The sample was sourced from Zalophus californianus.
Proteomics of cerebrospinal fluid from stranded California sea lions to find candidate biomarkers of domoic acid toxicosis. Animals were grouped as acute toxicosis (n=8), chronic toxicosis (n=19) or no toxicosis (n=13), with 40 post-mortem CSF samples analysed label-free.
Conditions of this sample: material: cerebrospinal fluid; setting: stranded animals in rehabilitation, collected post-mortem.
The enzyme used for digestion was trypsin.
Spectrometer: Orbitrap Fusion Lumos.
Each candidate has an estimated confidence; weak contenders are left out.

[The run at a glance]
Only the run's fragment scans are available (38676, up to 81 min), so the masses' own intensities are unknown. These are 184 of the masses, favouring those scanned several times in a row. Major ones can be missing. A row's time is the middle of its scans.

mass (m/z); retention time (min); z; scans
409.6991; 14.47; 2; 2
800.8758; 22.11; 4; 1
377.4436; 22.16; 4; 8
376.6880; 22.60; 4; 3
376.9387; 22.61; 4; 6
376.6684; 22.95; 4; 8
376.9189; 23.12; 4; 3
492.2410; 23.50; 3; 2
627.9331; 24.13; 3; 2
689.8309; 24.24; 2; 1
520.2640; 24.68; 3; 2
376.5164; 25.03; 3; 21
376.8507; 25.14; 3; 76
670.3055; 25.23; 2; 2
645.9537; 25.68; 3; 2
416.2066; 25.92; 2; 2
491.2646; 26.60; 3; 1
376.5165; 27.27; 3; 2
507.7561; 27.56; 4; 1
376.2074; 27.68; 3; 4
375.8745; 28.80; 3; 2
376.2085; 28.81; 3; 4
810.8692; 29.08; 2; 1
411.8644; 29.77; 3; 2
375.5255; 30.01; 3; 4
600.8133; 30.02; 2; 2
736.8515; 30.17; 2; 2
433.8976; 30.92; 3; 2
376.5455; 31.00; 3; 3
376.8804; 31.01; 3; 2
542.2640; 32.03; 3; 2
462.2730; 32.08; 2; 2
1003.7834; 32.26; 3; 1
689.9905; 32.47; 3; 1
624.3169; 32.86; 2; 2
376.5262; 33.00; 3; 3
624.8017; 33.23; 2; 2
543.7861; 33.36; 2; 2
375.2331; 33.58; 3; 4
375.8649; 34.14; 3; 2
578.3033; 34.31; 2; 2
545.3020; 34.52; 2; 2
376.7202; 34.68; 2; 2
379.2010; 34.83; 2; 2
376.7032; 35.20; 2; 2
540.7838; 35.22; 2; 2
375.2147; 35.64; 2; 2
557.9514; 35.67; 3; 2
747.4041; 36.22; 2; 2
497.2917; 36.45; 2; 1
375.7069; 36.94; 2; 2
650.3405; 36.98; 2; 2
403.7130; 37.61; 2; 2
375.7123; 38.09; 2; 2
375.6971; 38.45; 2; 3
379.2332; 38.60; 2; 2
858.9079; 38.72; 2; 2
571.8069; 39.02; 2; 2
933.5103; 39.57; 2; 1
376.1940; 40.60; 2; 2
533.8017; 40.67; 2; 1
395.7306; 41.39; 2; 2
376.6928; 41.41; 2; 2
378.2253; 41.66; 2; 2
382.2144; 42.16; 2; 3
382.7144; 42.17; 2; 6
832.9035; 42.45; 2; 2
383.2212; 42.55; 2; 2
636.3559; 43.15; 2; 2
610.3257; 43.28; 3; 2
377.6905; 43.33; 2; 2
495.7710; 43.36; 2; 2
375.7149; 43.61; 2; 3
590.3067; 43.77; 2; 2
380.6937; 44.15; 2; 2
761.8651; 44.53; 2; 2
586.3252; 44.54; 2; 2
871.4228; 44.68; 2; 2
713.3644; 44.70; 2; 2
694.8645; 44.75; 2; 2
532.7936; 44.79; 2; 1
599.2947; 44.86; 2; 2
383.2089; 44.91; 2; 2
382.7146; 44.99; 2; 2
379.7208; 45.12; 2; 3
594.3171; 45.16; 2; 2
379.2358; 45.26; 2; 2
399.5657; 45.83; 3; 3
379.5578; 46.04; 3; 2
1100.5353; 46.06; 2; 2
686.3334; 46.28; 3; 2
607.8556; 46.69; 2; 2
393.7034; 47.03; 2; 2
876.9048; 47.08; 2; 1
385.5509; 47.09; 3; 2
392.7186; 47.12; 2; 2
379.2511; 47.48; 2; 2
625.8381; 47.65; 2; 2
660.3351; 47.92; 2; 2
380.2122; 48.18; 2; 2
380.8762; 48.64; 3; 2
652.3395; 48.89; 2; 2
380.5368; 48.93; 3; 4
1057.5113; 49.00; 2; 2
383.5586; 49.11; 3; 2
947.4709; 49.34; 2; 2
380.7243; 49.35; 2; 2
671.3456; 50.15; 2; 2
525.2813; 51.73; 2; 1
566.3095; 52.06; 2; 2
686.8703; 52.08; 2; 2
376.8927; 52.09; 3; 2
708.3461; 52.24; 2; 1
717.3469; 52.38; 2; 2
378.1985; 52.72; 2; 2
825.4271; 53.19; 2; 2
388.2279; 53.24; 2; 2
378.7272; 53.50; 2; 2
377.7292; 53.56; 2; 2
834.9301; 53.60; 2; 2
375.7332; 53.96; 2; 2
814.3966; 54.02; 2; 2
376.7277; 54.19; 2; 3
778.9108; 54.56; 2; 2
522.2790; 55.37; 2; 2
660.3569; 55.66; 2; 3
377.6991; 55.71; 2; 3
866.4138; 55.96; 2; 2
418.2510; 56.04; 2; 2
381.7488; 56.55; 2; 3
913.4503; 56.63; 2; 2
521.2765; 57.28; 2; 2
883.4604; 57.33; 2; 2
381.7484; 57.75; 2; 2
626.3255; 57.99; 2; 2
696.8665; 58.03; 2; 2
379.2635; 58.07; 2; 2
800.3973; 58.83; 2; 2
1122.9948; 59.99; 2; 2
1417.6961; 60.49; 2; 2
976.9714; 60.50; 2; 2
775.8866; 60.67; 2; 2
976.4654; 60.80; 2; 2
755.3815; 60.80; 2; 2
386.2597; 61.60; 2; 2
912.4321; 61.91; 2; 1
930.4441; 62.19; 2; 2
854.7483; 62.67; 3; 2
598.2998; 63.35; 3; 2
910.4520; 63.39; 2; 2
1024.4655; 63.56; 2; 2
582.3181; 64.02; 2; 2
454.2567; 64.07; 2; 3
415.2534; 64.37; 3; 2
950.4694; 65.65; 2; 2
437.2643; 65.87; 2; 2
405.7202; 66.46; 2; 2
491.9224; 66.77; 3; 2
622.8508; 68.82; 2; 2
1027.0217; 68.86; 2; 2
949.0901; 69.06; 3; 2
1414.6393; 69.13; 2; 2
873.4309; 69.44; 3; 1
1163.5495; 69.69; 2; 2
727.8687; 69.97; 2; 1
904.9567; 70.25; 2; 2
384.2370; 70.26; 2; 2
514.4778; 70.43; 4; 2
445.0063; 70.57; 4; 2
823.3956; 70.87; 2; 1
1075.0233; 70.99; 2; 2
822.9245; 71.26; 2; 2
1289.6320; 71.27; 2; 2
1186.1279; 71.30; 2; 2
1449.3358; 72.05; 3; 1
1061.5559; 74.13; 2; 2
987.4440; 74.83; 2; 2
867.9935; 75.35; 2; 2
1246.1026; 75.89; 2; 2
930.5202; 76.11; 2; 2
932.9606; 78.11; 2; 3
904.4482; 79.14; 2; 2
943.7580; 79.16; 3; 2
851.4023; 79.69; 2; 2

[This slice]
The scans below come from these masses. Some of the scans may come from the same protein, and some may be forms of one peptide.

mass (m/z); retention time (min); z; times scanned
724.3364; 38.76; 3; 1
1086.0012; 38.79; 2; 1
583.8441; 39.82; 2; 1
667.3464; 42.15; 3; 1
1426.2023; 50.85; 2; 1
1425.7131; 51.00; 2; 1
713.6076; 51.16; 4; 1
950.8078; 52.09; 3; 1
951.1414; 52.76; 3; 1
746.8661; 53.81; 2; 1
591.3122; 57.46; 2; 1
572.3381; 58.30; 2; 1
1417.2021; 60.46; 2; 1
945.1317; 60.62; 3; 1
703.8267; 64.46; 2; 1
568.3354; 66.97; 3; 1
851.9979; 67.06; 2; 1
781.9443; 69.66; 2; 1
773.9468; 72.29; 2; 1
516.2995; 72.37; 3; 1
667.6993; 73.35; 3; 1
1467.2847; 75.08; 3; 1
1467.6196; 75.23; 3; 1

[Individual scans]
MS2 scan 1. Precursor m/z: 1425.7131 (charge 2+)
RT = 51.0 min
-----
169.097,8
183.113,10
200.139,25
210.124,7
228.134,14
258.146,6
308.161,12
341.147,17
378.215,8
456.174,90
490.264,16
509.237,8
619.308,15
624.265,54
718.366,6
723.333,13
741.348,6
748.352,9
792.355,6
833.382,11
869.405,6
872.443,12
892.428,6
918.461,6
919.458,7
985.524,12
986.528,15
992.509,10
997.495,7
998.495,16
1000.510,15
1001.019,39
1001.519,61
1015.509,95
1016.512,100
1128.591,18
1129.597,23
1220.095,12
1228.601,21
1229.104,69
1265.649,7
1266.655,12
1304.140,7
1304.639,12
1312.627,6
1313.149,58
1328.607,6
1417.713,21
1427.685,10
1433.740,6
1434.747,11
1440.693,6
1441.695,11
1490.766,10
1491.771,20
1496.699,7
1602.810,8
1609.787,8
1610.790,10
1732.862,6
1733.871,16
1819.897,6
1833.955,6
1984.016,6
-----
Ion assignments: 490.264 y4; 619.308 y5 +E; 748.352 y6 +E; 918.461 y8 +GL; 1015.509 y9 +P; 1128.591 y10 +L; 1265.649 y11 +H; 1433.740 y13 +PA; 1490.766 y14 +G; 1732.862 y16 +NQ; 1000.510 y19++ +PAV; 228.134 b2 +QV; 258.146 y2-NH3; 997.495 y9-H2O; 210.124 b2-H2O; 308.161 b3-NH3; 378.215 b4-H2O; 833.382 b9-H2O; 1496.699 b16-H2O; 200.139 a2; 341.147 int(PGGE); 456.174 int(PGGED); 509.237 int(PAPGGE); 919.458 y8 13C; 1016.512 y9 13C; 1129.597 y10 13C
ID: QVPAPGGEDPAVNQGPAHLPGLEESQQK (fairly high, 90%)

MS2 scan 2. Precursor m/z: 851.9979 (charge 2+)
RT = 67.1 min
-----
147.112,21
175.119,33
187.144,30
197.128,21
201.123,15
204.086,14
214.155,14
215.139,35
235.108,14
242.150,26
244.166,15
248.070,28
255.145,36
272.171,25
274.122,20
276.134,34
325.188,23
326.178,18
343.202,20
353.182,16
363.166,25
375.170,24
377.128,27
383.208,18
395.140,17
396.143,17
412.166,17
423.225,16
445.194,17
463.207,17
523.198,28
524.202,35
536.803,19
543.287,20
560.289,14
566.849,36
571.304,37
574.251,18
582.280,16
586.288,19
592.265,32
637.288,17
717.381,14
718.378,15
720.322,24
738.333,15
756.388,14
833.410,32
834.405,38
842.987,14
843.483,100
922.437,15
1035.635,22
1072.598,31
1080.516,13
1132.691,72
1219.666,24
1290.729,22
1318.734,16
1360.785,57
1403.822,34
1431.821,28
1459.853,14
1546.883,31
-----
Ion assignments: 175.119 y1 +R; 272.171 y2 +P; 1035.635 y9; 1132.691 y10 +P; 566.849 y10++; 1360.785 y12 +PM; 1459.853 y13 +V; 1546.883 y14 +S; 571.304 b5; 383.208 b7++ +PP; 1072.598 b10 +PPL; 536.803 b10++; 1219.666 b11 +F; 1318.734 b12 +V; 1431.821 b13 +L; 255.145 y2-NH3; 423.225 b8-NH3++; 1403.822 a13; 842.987 p-H2O++; 843.483 p-NH3++; 197.128 int(VP)
ID: RSVPMPPPPLFVLPR (high, 99%)

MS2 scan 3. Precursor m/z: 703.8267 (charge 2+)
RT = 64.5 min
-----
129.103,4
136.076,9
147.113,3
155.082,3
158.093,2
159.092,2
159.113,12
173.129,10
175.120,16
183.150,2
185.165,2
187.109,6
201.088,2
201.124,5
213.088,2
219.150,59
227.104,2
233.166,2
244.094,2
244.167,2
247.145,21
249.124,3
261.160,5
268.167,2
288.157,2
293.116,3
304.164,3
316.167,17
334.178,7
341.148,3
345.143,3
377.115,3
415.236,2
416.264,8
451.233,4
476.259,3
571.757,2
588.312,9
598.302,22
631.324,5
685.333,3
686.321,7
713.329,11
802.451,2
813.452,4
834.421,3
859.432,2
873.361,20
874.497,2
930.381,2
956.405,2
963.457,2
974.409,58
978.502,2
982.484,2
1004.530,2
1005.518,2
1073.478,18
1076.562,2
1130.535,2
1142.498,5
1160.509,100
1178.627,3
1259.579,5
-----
Ion assignments: 175.120 y1 +R; 304.164 y2 +E; 451.233 y3 +F; 598.302 y4 +F; 713.329 y5 +D; 873.361 y6 +C(cam); 974.409 y7 +T; 1073.478 y8 +V; 1160.509 y9 +S; 1259.579 y10 +V; 247.145 b2 +FV; 334.178 b3 +S; 158.093 y1-NH3; 1142.498 y9-H2O; 571.757 y9-H2O++; 316.167 b3-H2O; 415.236 b4-H2O; 219.150 a2; 159.113 int(VS-CO); 173.129 int(VT-CO); 187.109 int(VS); 201.124 int(VT); 288.157 int(SVT); 377.115 int(TC(cam)D)
ID: FVSVTC(cam)DFFER (high, 99%)

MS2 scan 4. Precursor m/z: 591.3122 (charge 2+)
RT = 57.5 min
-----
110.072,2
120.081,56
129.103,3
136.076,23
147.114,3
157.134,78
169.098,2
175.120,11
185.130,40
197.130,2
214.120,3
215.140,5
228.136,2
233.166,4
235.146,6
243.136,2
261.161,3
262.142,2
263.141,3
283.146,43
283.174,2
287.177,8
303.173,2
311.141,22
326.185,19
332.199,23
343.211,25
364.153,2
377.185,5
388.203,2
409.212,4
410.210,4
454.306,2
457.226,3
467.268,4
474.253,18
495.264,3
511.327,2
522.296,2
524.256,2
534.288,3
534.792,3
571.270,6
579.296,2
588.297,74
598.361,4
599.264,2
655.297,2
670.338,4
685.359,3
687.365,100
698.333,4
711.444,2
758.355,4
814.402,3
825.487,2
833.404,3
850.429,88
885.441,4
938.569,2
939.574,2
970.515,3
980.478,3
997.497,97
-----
Ion assignments: 175.120 y1 +R; 343.211 y3 +PA; 474.253 y4 +M; 588.297 y5 +N; 687.365 y6 +V; 850.429 y7 +Y; 997.497 y8 +F; 185.130 b2 +AI; 332.199 b3 +F; 495.264 b4 +Y; 326.185 y3-NH3; 457.226 y4-NH3; 571.270 y5-NH3; 670.338 y6-NH3; 833.404 y7-NH3; 980.478 y8-NH3; 157.134 a2; 467.268 a4; 169.098 int(PA); 214.120 int(VN); 233.166 int(IF-CO); 235.146 int(YV-CO); 261.161 int(IF); 263.141 int(YV); 283.146 int(FY-CO); 311.141 int(FY); 377.185 int(YVN); 410.210 int(FYV); 524.256 int(FYVN); 120.081 imm. F; 136.076 imm. Y
ID: AIFYVNMPAR (high, 99%)
Further peaks fit a co-eluting peptide: KMGAPESGMAEYLFDK [z=3] - 147.114 y1; 262.142 y2; 388.203 b4; 409.212 y3; 522.296 y4; 685.359 y5; 758.355 b8; 814.402 y6; 885.441 y7

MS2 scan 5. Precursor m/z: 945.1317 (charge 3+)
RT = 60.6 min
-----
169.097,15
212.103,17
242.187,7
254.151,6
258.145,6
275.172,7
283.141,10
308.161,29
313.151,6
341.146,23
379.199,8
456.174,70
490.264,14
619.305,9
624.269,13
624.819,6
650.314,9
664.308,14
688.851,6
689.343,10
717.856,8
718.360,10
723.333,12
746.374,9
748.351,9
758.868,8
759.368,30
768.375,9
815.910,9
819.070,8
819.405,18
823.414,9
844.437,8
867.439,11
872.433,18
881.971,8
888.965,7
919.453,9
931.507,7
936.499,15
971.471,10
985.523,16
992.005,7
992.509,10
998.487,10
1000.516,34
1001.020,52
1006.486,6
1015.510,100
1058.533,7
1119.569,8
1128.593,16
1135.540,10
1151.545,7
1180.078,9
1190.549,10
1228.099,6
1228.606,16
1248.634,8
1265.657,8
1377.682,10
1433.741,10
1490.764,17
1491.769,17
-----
Relative to scan 1, the neutral mass is about 17.04 Da lighter. Shared peaks include that scan's y5, y6, y9, y10, y11, y13, y14 and y19++.
Ion assignments: 275.172 y2 +QK; 490.264 y4 +SQ; 619.305 y5 +E; 748.351 y6 +E; 1015.510 y9 +PGL; 1128.593 y10 +L; 1265.657 y11 +H; 1433.741 y13 +PA; 1490.764 y14 +G; 1000.516 y19++; 1228.099 y24++; 308.161 b3 +(pyro)-QVP; 379.199 b4 +A; 258.145 y2-NH3; 998.487 y9-NH3; 1248.634 y11-NH3; 624.819 y11-NH3++; 992.005 y19-NH3++; 212.103 int(PGG); 283.141 int(QGP); 341.146 int(PGGE); 456.174 int(PGGED); 992.509 y19-NH3++ 13C; 1001.020 y19++ 13C; 1228.606 y24++ 13C; 1491.769 y14 13C
ID: (pyro)-QVPAPGGEDPAVNQGPAHLPGLEESQQK (fairly high, 90%)

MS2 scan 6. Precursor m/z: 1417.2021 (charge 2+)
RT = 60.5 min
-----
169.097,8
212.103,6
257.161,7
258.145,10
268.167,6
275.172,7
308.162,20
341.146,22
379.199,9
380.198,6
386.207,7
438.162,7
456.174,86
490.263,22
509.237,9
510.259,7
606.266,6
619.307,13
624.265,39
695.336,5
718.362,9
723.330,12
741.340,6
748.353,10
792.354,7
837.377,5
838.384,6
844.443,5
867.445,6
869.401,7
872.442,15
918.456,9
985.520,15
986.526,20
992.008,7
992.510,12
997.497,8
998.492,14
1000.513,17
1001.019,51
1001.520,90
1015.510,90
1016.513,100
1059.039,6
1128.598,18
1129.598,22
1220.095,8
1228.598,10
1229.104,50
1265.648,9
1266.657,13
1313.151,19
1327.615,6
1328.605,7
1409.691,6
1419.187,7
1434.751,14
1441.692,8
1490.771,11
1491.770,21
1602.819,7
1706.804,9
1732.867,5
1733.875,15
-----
Same neutral mass as scan 5, in a different charge state and at about the same time. Shared peaks include scan 5's y4, y5, y6, y9, y10, y11, y14 and y19++.
Ion assignments: 275.172 y2 +QK; 490.263 y4 +SQ; 619.307 y5 +E; 748.353 y6 +E; 918.456 y8 +GL; 1015.510 y9 +P; 1128.598 y10 +L; 1265.648 y11 +H; 1490.771 y14 +GPA; 1732.867 y16 +NQ; 1000.513 y19++ +PAV; 308.162 b3 +(pyro)-QVP; 379.199 b4 +A; 257.161 y2-H2O; 258.145 y2-NH3; 386.207 y3-NH3; 997.497 y9-H2O; 998.492 y9-NH3; 992.008 y19-NH3++; 212.103 int(PGG); 268.167 int(VPA); 341.146 int(PGGE); 456.174 int(PGGED); 509.237 int(PAPGGE); 992.510 y19-NH3++ 13C; 1016.513 y9 13C; 1129.598 y10 13C; 1266.657 y11 13C
ID: (pyro)-QVPAPGGEDPAVNQGPAHLPGLEESQQK (fairly high, 90%)

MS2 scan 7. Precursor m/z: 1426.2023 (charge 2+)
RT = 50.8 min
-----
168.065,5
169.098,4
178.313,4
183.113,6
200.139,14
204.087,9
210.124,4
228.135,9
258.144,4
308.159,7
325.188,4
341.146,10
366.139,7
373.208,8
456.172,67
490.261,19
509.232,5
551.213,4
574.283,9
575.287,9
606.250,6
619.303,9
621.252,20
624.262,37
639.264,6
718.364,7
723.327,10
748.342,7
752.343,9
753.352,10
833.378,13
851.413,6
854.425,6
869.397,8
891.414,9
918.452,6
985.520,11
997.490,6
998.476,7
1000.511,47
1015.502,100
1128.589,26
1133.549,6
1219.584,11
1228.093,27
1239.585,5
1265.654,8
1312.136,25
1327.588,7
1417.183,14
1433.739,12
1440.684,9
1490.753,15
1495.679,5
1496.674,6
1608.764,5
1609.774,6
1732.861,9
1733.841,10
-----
Ion assignments: 490.261 y4; 619.303 y5 +E; 748.342 y6 +E; 918.452 y8 +GL; 1015.502 y9 +P; 1128.589 y10 +L; 1265.654 y11 +H; 1433.739 y13 +PA; 1490.753 y14 +G; 1732.861 y16 +NQ; 1000.511 y19++ +PAV; 1228.093 y24++; 1312.136 y26++ +PA; 228.135 b2 +QV; 325.188 b3 +P; 258.144 y2-NH3; 997.490 y9-H2O; 998.476 y9-NH3; 1219.584 y24-NH3++; 210.124 b2-H2O; 308.159 b3-NH3; 833.378 b9-H2O; 200.139 a2; 1417.183 p-NH3++; 169.098 int(PA); 341.146 int(PGGE); 456.172 int(PGGED); 509.232 int(PAPGGE)
ID: QVPAPGGEDPAVNQGPAHLPGLEESQQK as its M+1 isotope (fairly high, 90%)

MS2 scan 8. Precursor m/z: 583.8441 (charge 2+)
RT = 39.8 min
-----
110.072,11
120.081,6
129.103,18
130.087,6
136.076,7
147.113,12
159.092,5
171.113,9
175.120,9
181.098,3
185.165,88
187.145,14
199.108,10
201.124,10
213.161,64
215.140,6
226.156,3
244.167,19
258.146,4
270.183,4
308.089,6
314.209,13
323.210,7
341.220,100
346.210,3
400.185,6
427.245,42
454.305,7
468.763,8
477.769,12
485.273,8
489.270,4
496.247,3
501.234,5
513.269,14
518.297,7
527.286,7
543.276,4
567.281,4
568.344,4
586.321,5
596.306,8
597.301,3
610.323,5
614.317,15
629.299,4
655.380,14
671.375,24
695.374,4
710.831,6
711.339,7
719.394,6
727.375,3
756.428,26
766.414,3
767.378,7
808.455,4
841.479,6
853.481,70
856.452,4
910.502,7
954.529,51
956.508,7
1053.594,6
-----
Ion assignments: 147.113 y1 +K; 244.167 y2 +P; 341.220 y3 +P; 454.305 y4 +L; 568.344 y5 +N; 655.380 y6 +S; 756.428 y7 +T; 853.481 y8 +P; 427.245 y8++; 954.529 y9 +T; 477.769 y9++; 1053.594 y10 +V; 213.161 b2 +IV; 314.209 b3 +T; 129.103 y1-H2O; 130.087 y1-NH3; 226.156 y2-H2O; 323.210 y3-H2O; 468.763 y9-H2O++; 518.297 y10-H2O++; 695.374 b7-H2O; 808.455 b8-H2O; 185.165 a2; 171.113 int(TP-CO); 181.098 int(TP-H2O); 199.108 int(TP); 201.124 int(VT); 400.185 int(PTSN); 513.269 int(PTSNL); 610.323 int(PTSNLP)
ID: IVTPTSNLPPK (high, 99%)

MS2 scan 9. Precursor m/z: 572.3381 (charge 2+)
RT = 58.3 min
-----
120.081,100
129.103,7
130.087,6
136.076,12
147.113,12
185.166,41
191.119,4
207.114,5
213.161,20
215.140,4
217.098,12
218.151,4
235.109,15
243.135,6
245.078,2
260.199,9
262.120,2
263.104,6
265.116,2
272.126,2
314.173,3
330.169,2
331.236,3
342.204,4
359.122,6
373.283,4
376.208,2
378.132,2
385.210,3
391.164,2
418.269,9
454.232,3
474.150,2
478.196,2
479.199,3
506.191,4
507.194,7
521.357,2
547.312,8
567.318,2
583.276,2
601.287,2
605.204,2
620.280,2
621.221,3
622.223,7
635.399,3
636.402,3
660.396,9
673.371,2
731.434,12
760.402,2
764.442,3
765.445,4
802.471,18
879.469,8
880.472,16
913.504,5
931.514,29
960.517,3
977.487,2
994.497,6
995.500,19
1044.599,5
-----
Ion assignments: 147.113 y1 +K; 218.151 y2 +A; 331.236 y3 +L; 418.269 y4 +S; 547.312 y5 +E; 660.396 y6 +L; 731.434 y7 +A; 802.471 y8 +A; 931.514 y9 +E; 1044.599 y10 +L; 213.161 b2 +VL; 342.204 b3 +E; 129.103 y1-H2O; 130.087 y1-NH3; 913.504 y9-H2O; 185.166 a2; 272.126 int(EAA); 314.173 int(LEA); 330.169 int(LES); 385.210 int(LEAA)
ID: VLEAALESLAK (high, 99%)

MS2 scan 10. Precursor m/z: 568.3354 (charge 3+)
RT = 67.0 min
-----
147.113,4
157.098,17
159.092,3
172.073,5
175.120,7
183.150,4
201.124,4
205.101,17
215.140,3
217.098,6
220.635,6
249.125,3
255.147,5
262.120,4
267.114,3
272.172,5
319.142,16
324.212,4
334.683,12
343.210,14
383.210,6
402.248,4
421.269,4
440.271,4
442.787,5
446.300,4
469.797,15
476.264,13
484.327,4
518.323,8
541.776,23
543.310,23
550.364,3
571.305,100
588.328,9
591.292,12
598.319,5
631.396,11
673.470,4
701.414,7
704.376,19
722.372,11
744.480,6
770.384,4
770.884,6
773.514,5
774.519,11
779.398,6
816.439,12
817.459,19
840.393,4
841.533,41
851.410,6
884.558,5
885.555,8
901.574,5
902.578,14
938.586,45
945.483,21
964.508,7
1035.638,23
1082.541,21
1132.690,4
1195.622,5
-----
Same neutral mass as scan 2, at another charge and at about the same time. Shared peaks include that scan's b5, b7++, y1, y2, y9 and y10.
Ion assignments: 175.120 y1 +R; 272.172 y2 +P; 484.327 y4 +VL; 631.396 y5 +F; 744.480 y6 +L; 841.533 y7 +P; 421.269 y7++; 938.586 y8 +P; 469.797 y8++; 1035.638 y9 +P; 518.323 y9++; 1132.690 y10 +P; 343.210 b3 +RSV; 220.635 b4++ +P; 571.305 b5 +M; 334.683 b6++ +P; 383.210 b7++ +P; 255.147 y2-NH3; 543.310 a5
ID: RSVPMPPPPLFVLPR (high, 99%)

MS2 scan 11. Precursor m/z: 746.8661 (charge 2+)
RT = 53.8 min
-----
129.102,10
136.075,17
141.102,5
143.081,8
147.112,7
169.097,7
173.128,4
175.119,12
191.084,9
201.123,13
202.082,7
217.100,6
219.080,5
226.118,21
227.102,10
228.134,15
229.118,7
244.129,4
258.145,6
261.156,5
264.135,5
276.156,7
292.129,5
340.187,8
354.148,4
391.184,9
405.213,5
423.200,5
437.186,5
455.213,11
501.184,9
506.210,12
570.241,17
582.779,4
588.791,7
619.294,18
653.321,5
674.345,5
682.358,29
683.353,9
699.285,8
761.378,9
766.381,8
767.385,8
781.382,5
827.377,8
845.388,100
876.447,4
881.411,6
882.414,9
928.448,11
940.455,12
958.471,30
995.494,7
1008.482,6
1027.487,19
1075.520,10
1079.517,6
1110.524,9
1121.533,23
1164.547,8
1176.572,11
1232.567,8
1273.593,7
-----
Ion assignments: 147.112 y1 +K; 276.156 y2 +E; 391.184 y3 +D; 506.210 y4 +D; 619.294 y5 +L; 845.388 y7 +PE; 423.200 y7++; 958.471 y8 +L; 1121.533 y9 +Y; 244.129 b3 +GSV; 129.102 y1-H2O; 258.145 y2-H2O; 827.377 y7-H2O; 940.455 y8-H2O; 1232.567 y10-NH3; 226.118 b3-H2O; 201.123 int(LD-CO); 227.102 int(PE); 228.134 int(VQ); 229.118 int(LD); 264.135 int(QY-CO); 292.129 int(QY); 340.187 int(LPE); 405.213 int(QYL); 455.213 int(PELD); 570.241 int(PELDD); 699.285 int(PELDDE); 136.075 imm. Y
ID: GSVQYLPELDDEK (high, 99%)

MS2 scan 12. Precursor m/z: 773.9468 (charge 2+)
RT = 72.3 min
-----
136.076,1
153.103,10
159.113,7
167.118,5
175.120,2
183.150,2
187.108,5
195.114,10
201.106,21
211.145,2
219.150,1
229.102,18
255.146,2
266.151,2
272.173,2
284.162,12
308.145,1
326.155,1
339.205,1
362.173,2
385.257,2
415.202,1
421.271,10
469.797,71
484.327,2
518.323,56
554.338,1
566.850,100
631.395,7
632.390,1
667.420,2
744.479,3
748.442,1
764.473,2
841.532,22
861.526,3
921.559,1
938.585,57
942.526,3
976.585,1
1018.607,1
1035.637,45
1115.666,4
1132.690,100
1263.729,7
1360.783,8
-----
Against scan 2, this peptide measures about 156.10 Da lighter. Shared peaks include that scan's y1, y2, y9, y10, y10++ and y12. Shifted by that mass: that scan's b5 to 415.202 (b4 here).
Ion assignments: 175.120 y1 +R; 272.173 y2 +P; 385.257 y3 +L; 484.327 y4 +V; 631.395 y5 +F; 744.479 y6 +L; 841.532 y7 +P; 421.271 y7++; 938.585 y8 +P; 469.797 y8++; 1035.637 y9 +P; 518.323 y9++; 1132.690 y10 +P; 566.850 y10++; 1263.729 y11 +M; 1360.783 y12 +P; 187.108 b2 +SV; 284.162 b3 +P; 415.202 b4 +M; 255.146 y2-NH3; 921.559 y8-NH3; 1018.607 y9-NH3; 1115.666 y10-NH3; 266.151 b3-H2O; 159.113 a2; 167.118 int(PP-CO); 183.150 int(PL-CO); 195.114 int(PP); 201.106 int(PM-CO); 211.145 int(PL); 229.102 int(PM); 326.155 int(PMP); 554.338 int(PPLFV); 667.420 int(PPLFVL)
ID: SVPMPPPPLFVLPR (high, 99%)

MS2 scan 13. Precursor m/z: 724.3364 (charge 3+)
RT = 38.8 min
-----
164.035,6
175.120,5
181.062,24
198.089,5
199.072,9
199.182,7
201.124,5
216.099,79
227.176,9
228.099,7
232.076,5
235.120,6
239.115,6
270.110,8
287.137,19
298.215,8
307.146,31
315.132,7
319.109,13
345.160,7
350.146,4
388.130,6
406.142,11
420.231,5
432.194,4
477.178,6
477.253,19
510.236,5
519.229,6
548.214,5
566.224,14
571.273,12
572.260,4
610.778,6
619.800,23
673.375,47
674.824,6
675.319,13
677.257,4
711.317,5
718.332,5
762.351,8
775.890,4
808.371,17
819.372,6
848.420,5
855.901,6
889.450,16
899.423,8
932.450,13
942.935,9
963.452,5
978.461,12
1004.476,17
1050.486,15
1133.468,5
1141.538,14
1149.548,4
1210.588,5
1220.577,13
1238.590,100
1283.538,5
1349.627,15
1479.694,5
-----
Ion assignments: 307.146 y2 +C(cam)K; 420.231 y3 +L; 477.253 y4 +G; 673.375 y6 +PV; 889.450 y8 +SE; 1004.476 y9 +D; 1141.538 y10 +H; 571.273 y10++; 1238.590 y11 +P; 619.800 y11++; 775.890 y14++ +ALQ; 855.901 y15++ +C(cam); 899.423 y16++ +S; 942.935 y17++ +S; 978.461 y18++ +A; 216.099 b2 +SQ; 287.137 b3 +A; 1220.577 y11-H2O; 1349.627 y12-NH3; 674.824 y12-H2O++; 675.319 y12-NH3++; 198.089 b2-H2O; 199.072 b2-NH3; 270.110 b3-NH3; 718.332 p-H2O+++; 232.076 int(C(cam)A); 235.120 int(PH); 319.109 int(SC(cam)A); 345.160 int(C(cam)AL); 350.146 int(PHD); 406.142 int(ASSC(cam)); 432.194 int(SC(cam)AL); 566.224 int(PHDSE)
ID: SQASSC(cam)ALQPHDSEPVGLC(cam)K (high, 99%)

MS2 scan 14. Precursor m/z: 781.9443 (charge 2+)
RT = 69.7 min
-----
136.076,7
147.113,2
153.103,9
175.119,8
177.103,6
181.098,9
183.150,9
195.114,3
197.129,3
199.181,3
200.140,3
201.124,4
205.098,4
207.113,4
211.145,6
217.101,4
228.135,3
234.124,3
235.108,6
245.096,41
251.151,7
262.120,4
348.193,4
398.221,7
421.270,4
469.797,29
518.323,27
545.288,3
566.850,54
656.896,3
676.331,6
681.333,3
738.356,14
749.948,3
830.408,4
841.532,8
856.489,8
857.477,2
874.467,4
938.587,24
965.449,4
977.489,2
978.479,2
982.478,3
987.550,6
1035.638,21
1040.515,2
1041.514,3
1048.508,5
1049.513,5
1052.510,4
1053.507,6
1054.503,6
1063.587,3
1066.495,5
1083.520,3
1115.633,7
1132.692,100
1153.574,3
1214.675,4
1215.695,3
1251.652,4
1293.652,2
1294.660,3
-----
Relative to scan 12, the neutral mass is about 15.99 Da heavier. Recurring here: scan 12's y7, y7++, y8, y8++, y9, y9++, y10 and y10++.
Ion assignments: 175.119 y1 +R; 841.532 y7; 421.270 y7++; 938.587 y8 +P; 469.797 y8++; 1035.638 y9 +P; 518.323 y9++; 1132.692 y10 +P; 566.850 y10++; 749.948 p-CH4SO++; 183.150 int(PL-CO); 195.114 int(PP); 197.129 int(VP); 211.145 int(PL); 217.101 int(PM(ox)-CO); 245.096 int(PM(ox))
ID: SVPM(ox)PPPPLFVLPR (fairly high, 90%)

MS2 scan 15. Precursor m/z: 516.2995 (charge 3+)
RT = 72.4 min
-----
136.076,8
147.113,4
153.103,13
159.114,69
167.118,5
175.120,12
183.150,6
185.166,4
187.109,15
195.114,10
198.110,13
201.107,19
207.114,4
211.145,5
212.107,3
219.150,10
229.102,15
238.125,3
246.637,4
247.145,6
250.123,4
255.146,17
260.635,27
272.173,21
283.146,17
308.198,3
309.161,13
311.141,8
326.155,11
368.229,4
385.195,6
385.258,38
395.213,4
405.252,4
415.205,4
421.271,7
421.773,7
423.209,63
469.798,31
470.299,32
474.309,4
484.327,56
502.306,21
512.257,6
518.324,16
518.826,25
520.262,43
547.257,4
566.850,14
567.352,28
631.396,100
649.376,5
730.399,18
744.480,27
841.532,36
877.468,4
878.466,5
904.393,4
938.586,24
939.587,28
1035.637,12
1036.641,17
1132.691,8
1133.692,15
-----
Same neutral mass as scan 12, at another charge and at about the same time. Recurring here: scan 12's y7, y7++, y8, y8++, y9, y9++, y10 and y10++.
Ion assignments: 175.120 y1 +R; 272.173 y2 +P; 385.258 y3 +L; 484.327 y4 +V; 631.396 y5 +F; 744.480 y6 +L; 841.532 y7 +P; 421.271 y7++; 938.586 y8 +P; 469.798 y8++; 1035.637 y9 +P; 518.324 y9++; 1132.691 y10 +P; 566.850 y10++; 187.109 b2 +SV; 415.205 b4 +PM; 512.257 b5 +P; 255.146 y2-NH3; 368.229 y3-NH3; 159.114 a2; 167.118 int(PP-CO); 183.150 int(PL-CO); 195.114 int(PP); 201.107 int(PM-CO); 211.145 int(PL); 219.150 int(FV-CO); 229.102 int(PM); 247.145 int(FV); 308.198 int(PPL); 326.155 int(PMP); 405.252 int(PPPL); 423.209 int(PMPP); 502.306 int(PPPPL); 520.262 int(PMPPP); 649.376 int(PPPPLF); 421.773 y7++ 13C; 470.299 y8++ 13C; 939.587 y8 13C
ID: SVPMPPPPLFVLPR (high, 99%)

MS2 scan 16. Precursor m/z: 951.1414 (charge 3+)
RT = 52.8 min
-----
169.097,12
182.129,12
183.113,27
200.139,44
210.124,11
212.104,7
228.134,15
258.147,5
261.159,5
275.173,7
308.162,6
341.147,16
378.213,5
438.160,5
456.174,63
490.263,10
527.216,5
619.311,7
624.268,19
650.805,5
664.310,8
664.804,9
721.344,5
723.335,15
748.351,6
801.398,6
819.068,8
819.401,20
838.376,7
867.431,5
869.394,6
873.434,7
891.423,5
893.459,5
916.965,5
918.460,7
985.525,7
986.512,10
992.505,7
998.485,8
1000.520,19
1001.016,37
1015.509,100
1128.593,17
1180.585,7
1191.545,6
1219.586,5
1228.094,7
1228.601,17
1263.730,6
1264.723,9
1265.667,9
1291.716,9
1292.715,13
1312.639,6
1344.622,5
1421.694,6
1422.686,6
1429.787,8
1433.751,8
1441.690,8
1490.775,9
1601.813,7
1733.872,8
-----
Against scan 1, the neutral mass is about 0.99 Da heavier. The peaks in common include that scan's y5, y6, y8, y9, y10, y11, y13 and y14. Moved by the same mass, divided by the ion's charge: scan 1's y16 to 1733.872, y19++ to 1001.016.
Ion assignments: 275.173 y2 +QK; 490.263 y4 +SQ; 619.311 y5 +E; 748.351 y6 +E; 918.460 y8 +GL; 1015.509 y9 +P; 1128.593 y10 +L; 1265.667 y11 +H; 1433.751 y13 +PA; 1490.775 y14 +G; 1733.872 y16 +N(deam)Q; 867.431 y16++; 916.965 y17++ +V; 1001.016 y19++ +PA; 1228.601 y24++; 1312.639 y26++ +PA; 228.134 b2 +QV; 258.147 y2-NH3; 998.485 y9-NH3; 1601.813 y15-NH3; 801.398 y15-NH3++; 992.505 y19-NH3++; 1219.586 y24-H2O++; 210.124 b2-H2O; 308.162 b3-NH3; 378.213 b4-H2O; 1344.622 b14-NH3; 200.139 a2; 169.097 int(PA); 212.104 int(PGG); 341.147 int(PGGE); 456.174 int(PGGED)
ID: QVPAPGGEDPAVN(deam)QGPAHLPGLEESQQK (medium, 80%) or QVPAPGGEDPAVNQ(deam)GPAHLPGLEESQQK (very low, 20%)
Same sequence; the site is what is uncertain.

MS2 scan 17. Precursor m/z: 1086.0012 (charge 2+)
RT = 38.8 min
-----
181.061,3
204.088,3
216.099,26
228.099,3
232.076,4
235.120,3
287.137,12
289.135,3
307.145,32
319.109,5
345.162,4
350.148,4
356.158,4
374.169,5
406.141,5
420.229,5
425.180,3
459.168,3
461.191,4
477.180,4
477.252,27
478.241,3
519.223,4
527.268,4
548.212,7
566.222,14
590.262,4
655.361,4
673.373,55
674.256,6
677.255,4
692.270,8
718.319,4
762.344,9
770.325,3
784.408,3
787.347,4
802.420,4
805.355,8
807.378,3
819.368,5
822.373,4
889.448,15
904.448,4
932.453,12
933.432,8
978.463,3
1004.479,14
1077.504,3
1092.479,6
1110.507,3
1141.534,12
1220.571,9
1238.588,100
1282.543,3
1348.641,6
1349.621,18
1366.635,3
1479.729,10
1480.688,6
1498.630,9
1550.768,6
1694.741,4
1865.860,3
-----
The same neutral mass as scan 13, in a different charge state and at about the same time. The peaks in common include that scan's y3, y4, y6, y8, y9, y10, y11 and y18++.
Ion assignments: 307.145 y2 +C(cam)K; 420.229 y3 +L; 477.252 y4 +G; 673.373 y6 +PV; 802.420 y7 +E; 889.448 y8 +S; 1004.479 y9 +D; 1141.534 y10 +H; 1238.588 y11 +P; 1479.729 y13 +LQ; 1550.768 y14 +A; 978.463 y18++; 216.099 b2 +SQ; 287.137 b3 +A; 374.169 b4 +S; 692.270 b7 +SC(cam)A; 805.355 b8 +L; 1282.543 b12; 1498.630 b14 +SE; 1694.741 b16 +PV; 289.135 y2-H2O; 784.408 y7-H2O; 1220.571 y11-H2O; 1348.641 y12-H2O; 1349.621 y12-NH3; 356.158 b4-H2O; 674.256 b7-H2O; 787.347 b8-H2O; 232.076 int(C(cam)A); 235.120 int(PH); 319.109 int(SC(cam)A); 345.162 int(C(cam)AL); 350.148 int(PHD); 406.141 int(ASSC(cam)); 527.268 int(PVGLC(cam)); 566.222 int(PHDSE)
ID: SQASSC(cam)ALQPHDSEPVGLC(cam)K (high, 99%)

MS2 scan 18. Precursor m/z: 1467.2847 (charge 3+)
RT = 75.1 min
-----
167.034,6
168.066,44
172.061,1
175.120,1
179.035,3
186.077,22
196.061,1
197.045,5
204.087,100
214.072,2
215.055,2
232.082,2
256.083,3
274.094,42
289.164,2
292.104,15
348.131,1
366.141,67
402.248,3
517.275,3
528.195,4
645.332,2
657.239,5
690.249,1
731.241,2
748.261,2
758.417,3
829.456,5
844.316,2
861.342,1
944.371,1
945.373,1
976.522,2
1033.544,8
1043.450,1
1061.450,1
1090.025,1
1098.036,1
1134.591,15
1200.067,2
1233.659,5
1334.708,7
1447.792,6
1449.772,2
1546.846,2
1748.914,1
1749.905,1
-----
Ion assignments: nothing assigned
ID: none found

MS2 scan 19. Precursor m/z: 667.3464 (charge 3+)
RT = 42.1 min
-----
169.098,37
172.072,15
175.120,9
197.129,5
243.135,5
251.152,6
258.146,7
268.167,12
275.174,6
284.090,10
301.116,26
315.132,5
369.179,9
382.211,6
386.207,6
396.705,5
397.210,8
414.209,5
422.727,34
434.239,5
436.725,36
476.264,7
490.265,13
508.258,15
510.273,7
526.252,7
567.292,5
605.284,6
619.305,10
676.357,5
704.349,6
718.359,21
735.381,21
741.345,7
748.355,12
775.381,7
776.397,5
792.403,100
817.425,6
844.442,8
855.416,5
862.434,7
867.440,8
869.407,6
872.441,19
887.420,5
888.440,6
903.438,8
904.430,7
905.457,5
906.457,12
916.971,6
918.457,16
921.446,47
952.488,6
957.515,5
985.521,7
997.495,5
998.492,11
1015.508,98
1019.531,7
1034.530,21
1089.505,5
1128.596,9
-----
Compared with scan 1, this peptide measures about 850.39 Da lighter. The peaks in common include that scan's y4, y5, y6, y8, y9 and y10.
Ion assignments: 275.174 y2 +QK; 490.265 y4 +SQ; 619.305 y5 +E; 748.355 y6 +E; 918.457 y8 +GL; 1015.508 y9 +P; 508.258 y9++; 1128.596 y10 +L; 169.098 b2 +PA; 268.167 b3 +V; 382.211 b4 +N; 510.273 b5 +Q; 567.292 b6 +G; 735.381 b8 +PA; 872.441 b9 +H; 436.725 b9++; 985.521 b10 +L; 258.146 y2-NH3; 386.207 y3-NH3; 997.495 y9-H2O; 998.492 y9-NH3; 718.359 b8-NH3; 855.416 b9-NH3; 844.442 a9; 243.135 int(LE); 251.152 int(HL); 397.210 int(PGLE); 526.252 int(PGLEE)
ID: PAVNQGPAHLPGLEESQQK (high, 99%)

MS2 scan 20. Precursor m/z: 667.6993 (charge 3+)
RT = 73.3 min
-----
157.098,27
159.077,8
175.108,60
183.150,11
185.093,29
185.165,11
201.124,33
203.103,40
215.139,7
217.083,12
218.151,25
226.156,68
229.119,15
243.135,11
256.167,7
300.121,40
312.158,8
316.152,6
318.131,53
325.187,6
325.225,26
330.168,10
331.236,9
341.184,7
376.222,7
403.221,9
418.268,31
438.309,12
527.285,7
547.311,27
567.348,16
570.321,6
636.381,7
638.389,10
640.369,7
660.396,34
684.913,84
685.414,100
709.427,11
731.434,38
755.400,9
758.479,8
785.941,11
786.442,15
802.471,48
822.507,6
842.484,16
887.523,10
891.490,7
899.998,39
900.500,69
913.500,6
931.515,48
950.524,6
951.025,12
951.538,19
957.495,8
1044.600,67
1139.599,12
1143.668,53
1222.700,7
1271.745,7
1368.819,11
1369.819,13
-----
Relative to scan 9, the neutral mass is about 857.41 Da heavier. Shared peaks include that scan's y3, y4, y5, y6, y7, y8, y9 and y10.
Ion assignments: 218.151 y2 +AK; 331.236 y3 +L; 418.268 y4 +S; 547.311 y5 +E; 660.396 y6 +L; 731.434 y7 +A; 802.471 y8 +A; 931.515 y9 +E; 1044.600 y10 +L; 1143.668 y11 +V; 636.381 y12++ +K; 1368.819 y13 +P; 684.913 y13++; 785.941 y15++ +SD; 842.484 y16++ +L; 899.998 y17++ +D; 950.524 y18++ +T; 203.103 b2 +TT; 318.131 b3 +D; 957.495 b9; 201.124 y2-NH3; 913.500 y9-H2O; 891.490 y17-NH3++; 185.093 b2-H2O; 300.121 b3-H2O; 527.285 b10-NH3++; 175.108 a2; 215.139 int(LE-CO); 217.083 int(TD); 226.156 int(PK); 229.119 int(DL); 243.135 int(LE); 256.167 int(AAL); 312.158 int(TDL-H2O); 316.152 int(DLS); 325.225 int(PKV); 330.168 int(TDL); 341.184 int(DPK); 438.309 int(PKVL); 638.389 int(PKVLEA); 685.414 y13++ 13C; 786.442 y15++ 13C; 900.500 y17++ 13C; 951.025 y18++ 13C; 1369.819 y13 13C
ID: TTDLSDPKVLEAALESLAK (high, 99%)

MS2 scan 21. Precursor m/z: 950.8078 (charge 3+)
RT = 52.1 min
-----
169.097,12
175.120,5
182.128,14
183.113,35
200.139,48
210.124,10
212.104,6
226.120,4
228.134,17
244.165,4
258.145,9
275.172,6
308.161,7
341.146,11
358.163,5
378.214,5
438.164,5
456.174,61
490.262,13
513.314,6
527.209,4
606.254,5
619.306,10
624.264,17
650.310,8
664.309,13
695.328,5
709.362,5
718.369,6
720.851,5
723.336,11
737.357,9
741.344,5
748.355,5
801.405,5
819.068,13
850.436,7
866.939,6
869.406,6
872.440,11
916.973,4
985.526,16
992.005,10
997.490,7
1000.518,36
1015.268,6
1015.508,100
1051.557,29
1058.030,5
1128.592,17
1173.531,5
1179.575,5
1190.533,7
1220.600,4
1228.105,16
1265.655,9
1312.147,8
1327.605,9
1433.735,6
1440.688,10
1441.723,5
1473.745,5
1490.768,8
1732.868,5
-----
The same neutral mass as scan 1, in a different charge state. Shared peaks include that scan's y6, y9, y10, y11, y13, y14, y16 and y19++.
Ion assignments: 275.172 y2 +QK; 490.262 y4 +SQ; 619.306 y5 +E; 748.355 y6 +E; 1015.508 y9 +PGL; 1128.592 y10 +L; 1265.655 y11 +H; 1433.735 y13 +PA; 1490.768 y14 +G; 1732.868 y16 +NQ; 866.939 y16++; 1000.518 y19++ +PAV; 1058.030 y20++ +D; 1179.575 y23++ +GGE; 1228.105 y24++ +P; 1312.147 y26++ +PA; 228.134 b2 +QV; 258.145 y2-NH3; 997.490 y9-H2O; 1473.745 y14-NH3; 801.405 y15-NH3++; 992.005 y19-NH3++; 210.124 b2-H2O; 308.161 b3-NH3; 378.214 b4-H2O; 200.139 a2; 169.097 int(PA); 212.104 int(PGG); 226.120 int(APG); 341.146 int(PGGE); 456.174 int(PGGED)
ID: QVPAPGGEDPAVNQGPAHLPGLEESQQK (high, 99%)

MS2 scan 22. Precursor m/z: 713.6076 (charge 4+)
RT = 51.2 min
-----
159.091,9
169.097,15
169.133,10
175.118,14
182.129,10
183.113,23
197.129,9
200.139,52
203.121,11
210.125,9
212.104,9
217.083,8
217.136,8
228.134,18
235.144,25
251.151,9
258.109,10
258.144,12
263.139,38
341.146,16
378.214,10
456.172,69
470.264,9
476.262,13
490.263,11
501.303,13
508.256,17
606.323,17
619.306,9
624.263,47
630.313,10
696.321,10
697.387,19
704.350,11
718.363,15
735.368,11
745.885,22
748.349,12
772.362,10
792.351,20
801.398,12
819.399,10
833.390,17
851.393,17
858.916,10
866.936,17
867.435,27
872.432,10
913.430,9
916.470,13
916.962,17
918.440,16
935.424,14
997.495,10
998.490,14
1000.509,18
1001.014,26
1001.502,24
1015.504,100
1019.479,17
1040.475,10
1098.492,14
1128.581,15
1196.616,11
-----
Ion assignments: 490.263 y4; 619.306 y5 +E; 748.349 y6 +E; 1015.504 y9 +PGL; 508.256 y9++; 1128.581 y10 +L; 745.885 y14++; 866.936 y16++ +NQ; 916.470 y17++ +V; 1000.509 y19++ +PA; 228.134 b2 +QV; 851.393 b9; 1019.479 b11 +PA; 258.144 y2-NH3; 997.495 y9-H2O; 998.490 y9-NH3; 801.398 y15-NH3++; 210.125 b2-H2O; 378.214 b4-H2O; 200.139 a2; 169.097 int(PA); 169.133 int(VP-CO); 197.129 int(VP); 212.104 int(PGG); 217.083 int(ES); 251.151 int(HL); 341.146 int(PGGE); 456.172 int(PGGED); 867.435 y16++ 13C; 1001.014 y19++ 13C
ID: QVPAPGGEDPAVNQGPAHLPGLEESQQK as its M+1 isotope (fairly high, 85%) or something unlisted (very low, 15%)

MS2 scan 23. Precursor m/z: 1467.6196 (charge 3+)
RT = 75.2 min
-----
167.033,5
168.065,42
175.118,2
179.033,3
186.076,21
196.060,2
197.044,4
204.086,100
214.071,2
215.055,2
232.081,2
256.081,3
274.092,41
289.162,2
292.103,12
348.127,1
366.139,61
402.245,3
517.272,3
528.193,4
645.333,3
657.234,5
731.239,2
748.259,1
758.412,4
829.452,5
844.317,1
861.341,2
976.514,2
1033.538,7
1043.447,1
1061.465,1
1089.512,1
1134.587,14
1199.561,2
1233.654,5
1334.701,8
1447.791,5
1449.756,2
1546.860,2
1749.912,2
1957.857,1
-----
Ion assignments: nothing assigned
ID: none found

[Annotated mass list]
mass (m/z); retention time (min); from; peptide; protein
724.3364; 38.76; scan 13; SQASSC(cam)ALQPHDSEPVGLC(cam)K; FETUB
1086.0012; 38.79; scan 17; SQASSC(cam)ALQPHDSEPVGLC(cam)K; FETUB
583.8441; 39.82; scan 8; IVTPTSNLPPK; FETUB
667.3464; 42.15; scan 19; PAVNQGPAHLPGLEESQQK; FETUB
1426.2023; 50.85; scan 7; QVPAPGGEDPAVNQGPAHLPGLEESQQK as its M+1 isotope; FETUB
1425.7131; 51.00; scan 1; QVPAPGGEDPAVNQGPAHLPGLEESQQK; FETUB
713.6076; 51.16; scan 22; QVPAPGGEDPAVNQGPAHLPGLEESQQK as its M+1 isotope; FETUB
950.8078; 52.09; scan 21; QVPAPGGEDPAVNQGPAHLPGLEESQQK; FETUB
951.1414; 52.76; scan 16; QVPAPGGEDPAVN(deam)QGPAHLPGLEESQQK (site uncertain); FETUB
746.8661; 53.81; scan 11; GSVQYLPELDDEK; FETUB
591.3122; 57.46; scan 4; AIFYVNMPAR; FETUB
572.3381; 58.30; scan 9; VLEAALESLAK; FETUB
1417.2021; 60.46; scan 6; (pyro)-QVPAPGGEDPAVNQGPAHLPGLEESQQK; FETUB
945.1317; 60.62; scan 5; (pyro)-QVPAPGGEDPAVNQGPAHLPGLEESQQK; FETUB
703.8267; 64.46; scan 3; FVSVTC(cam)DFFER; FETUB
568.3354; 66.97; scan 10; RSVPMPPPPLFVLPR; FETUB
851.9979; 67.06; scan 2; RSVPMPPPPLFVLPR; FETUB
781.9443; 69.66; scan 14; SVPM(ox)PPPPLFVLPR; FETUB
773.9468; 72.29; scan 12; SVPMPPPPLFVLPR; FETUB
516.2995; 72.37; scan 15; SVPMPPPPLFVLPR; FETUB
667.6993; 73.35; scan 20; TTDLSDPKVLEAALESLAK; FETUB
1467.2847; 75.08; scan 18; unlabelled; -
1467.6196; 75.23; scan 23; unlabelled; -

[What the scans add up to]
- Scans 1, 2, 3, 4, 5, 6, 7, 8, 9, 10, 11, 12, 13, 14, 15, 16, 17, 19, 20, 21 and 22: 11 peptides of Fetuin-B (FETUB, A0A6J2CI66). These scans cover residues 19-33, 118-127, 156-174, 216-235, 246-295 and 300-312 of its 384 residues.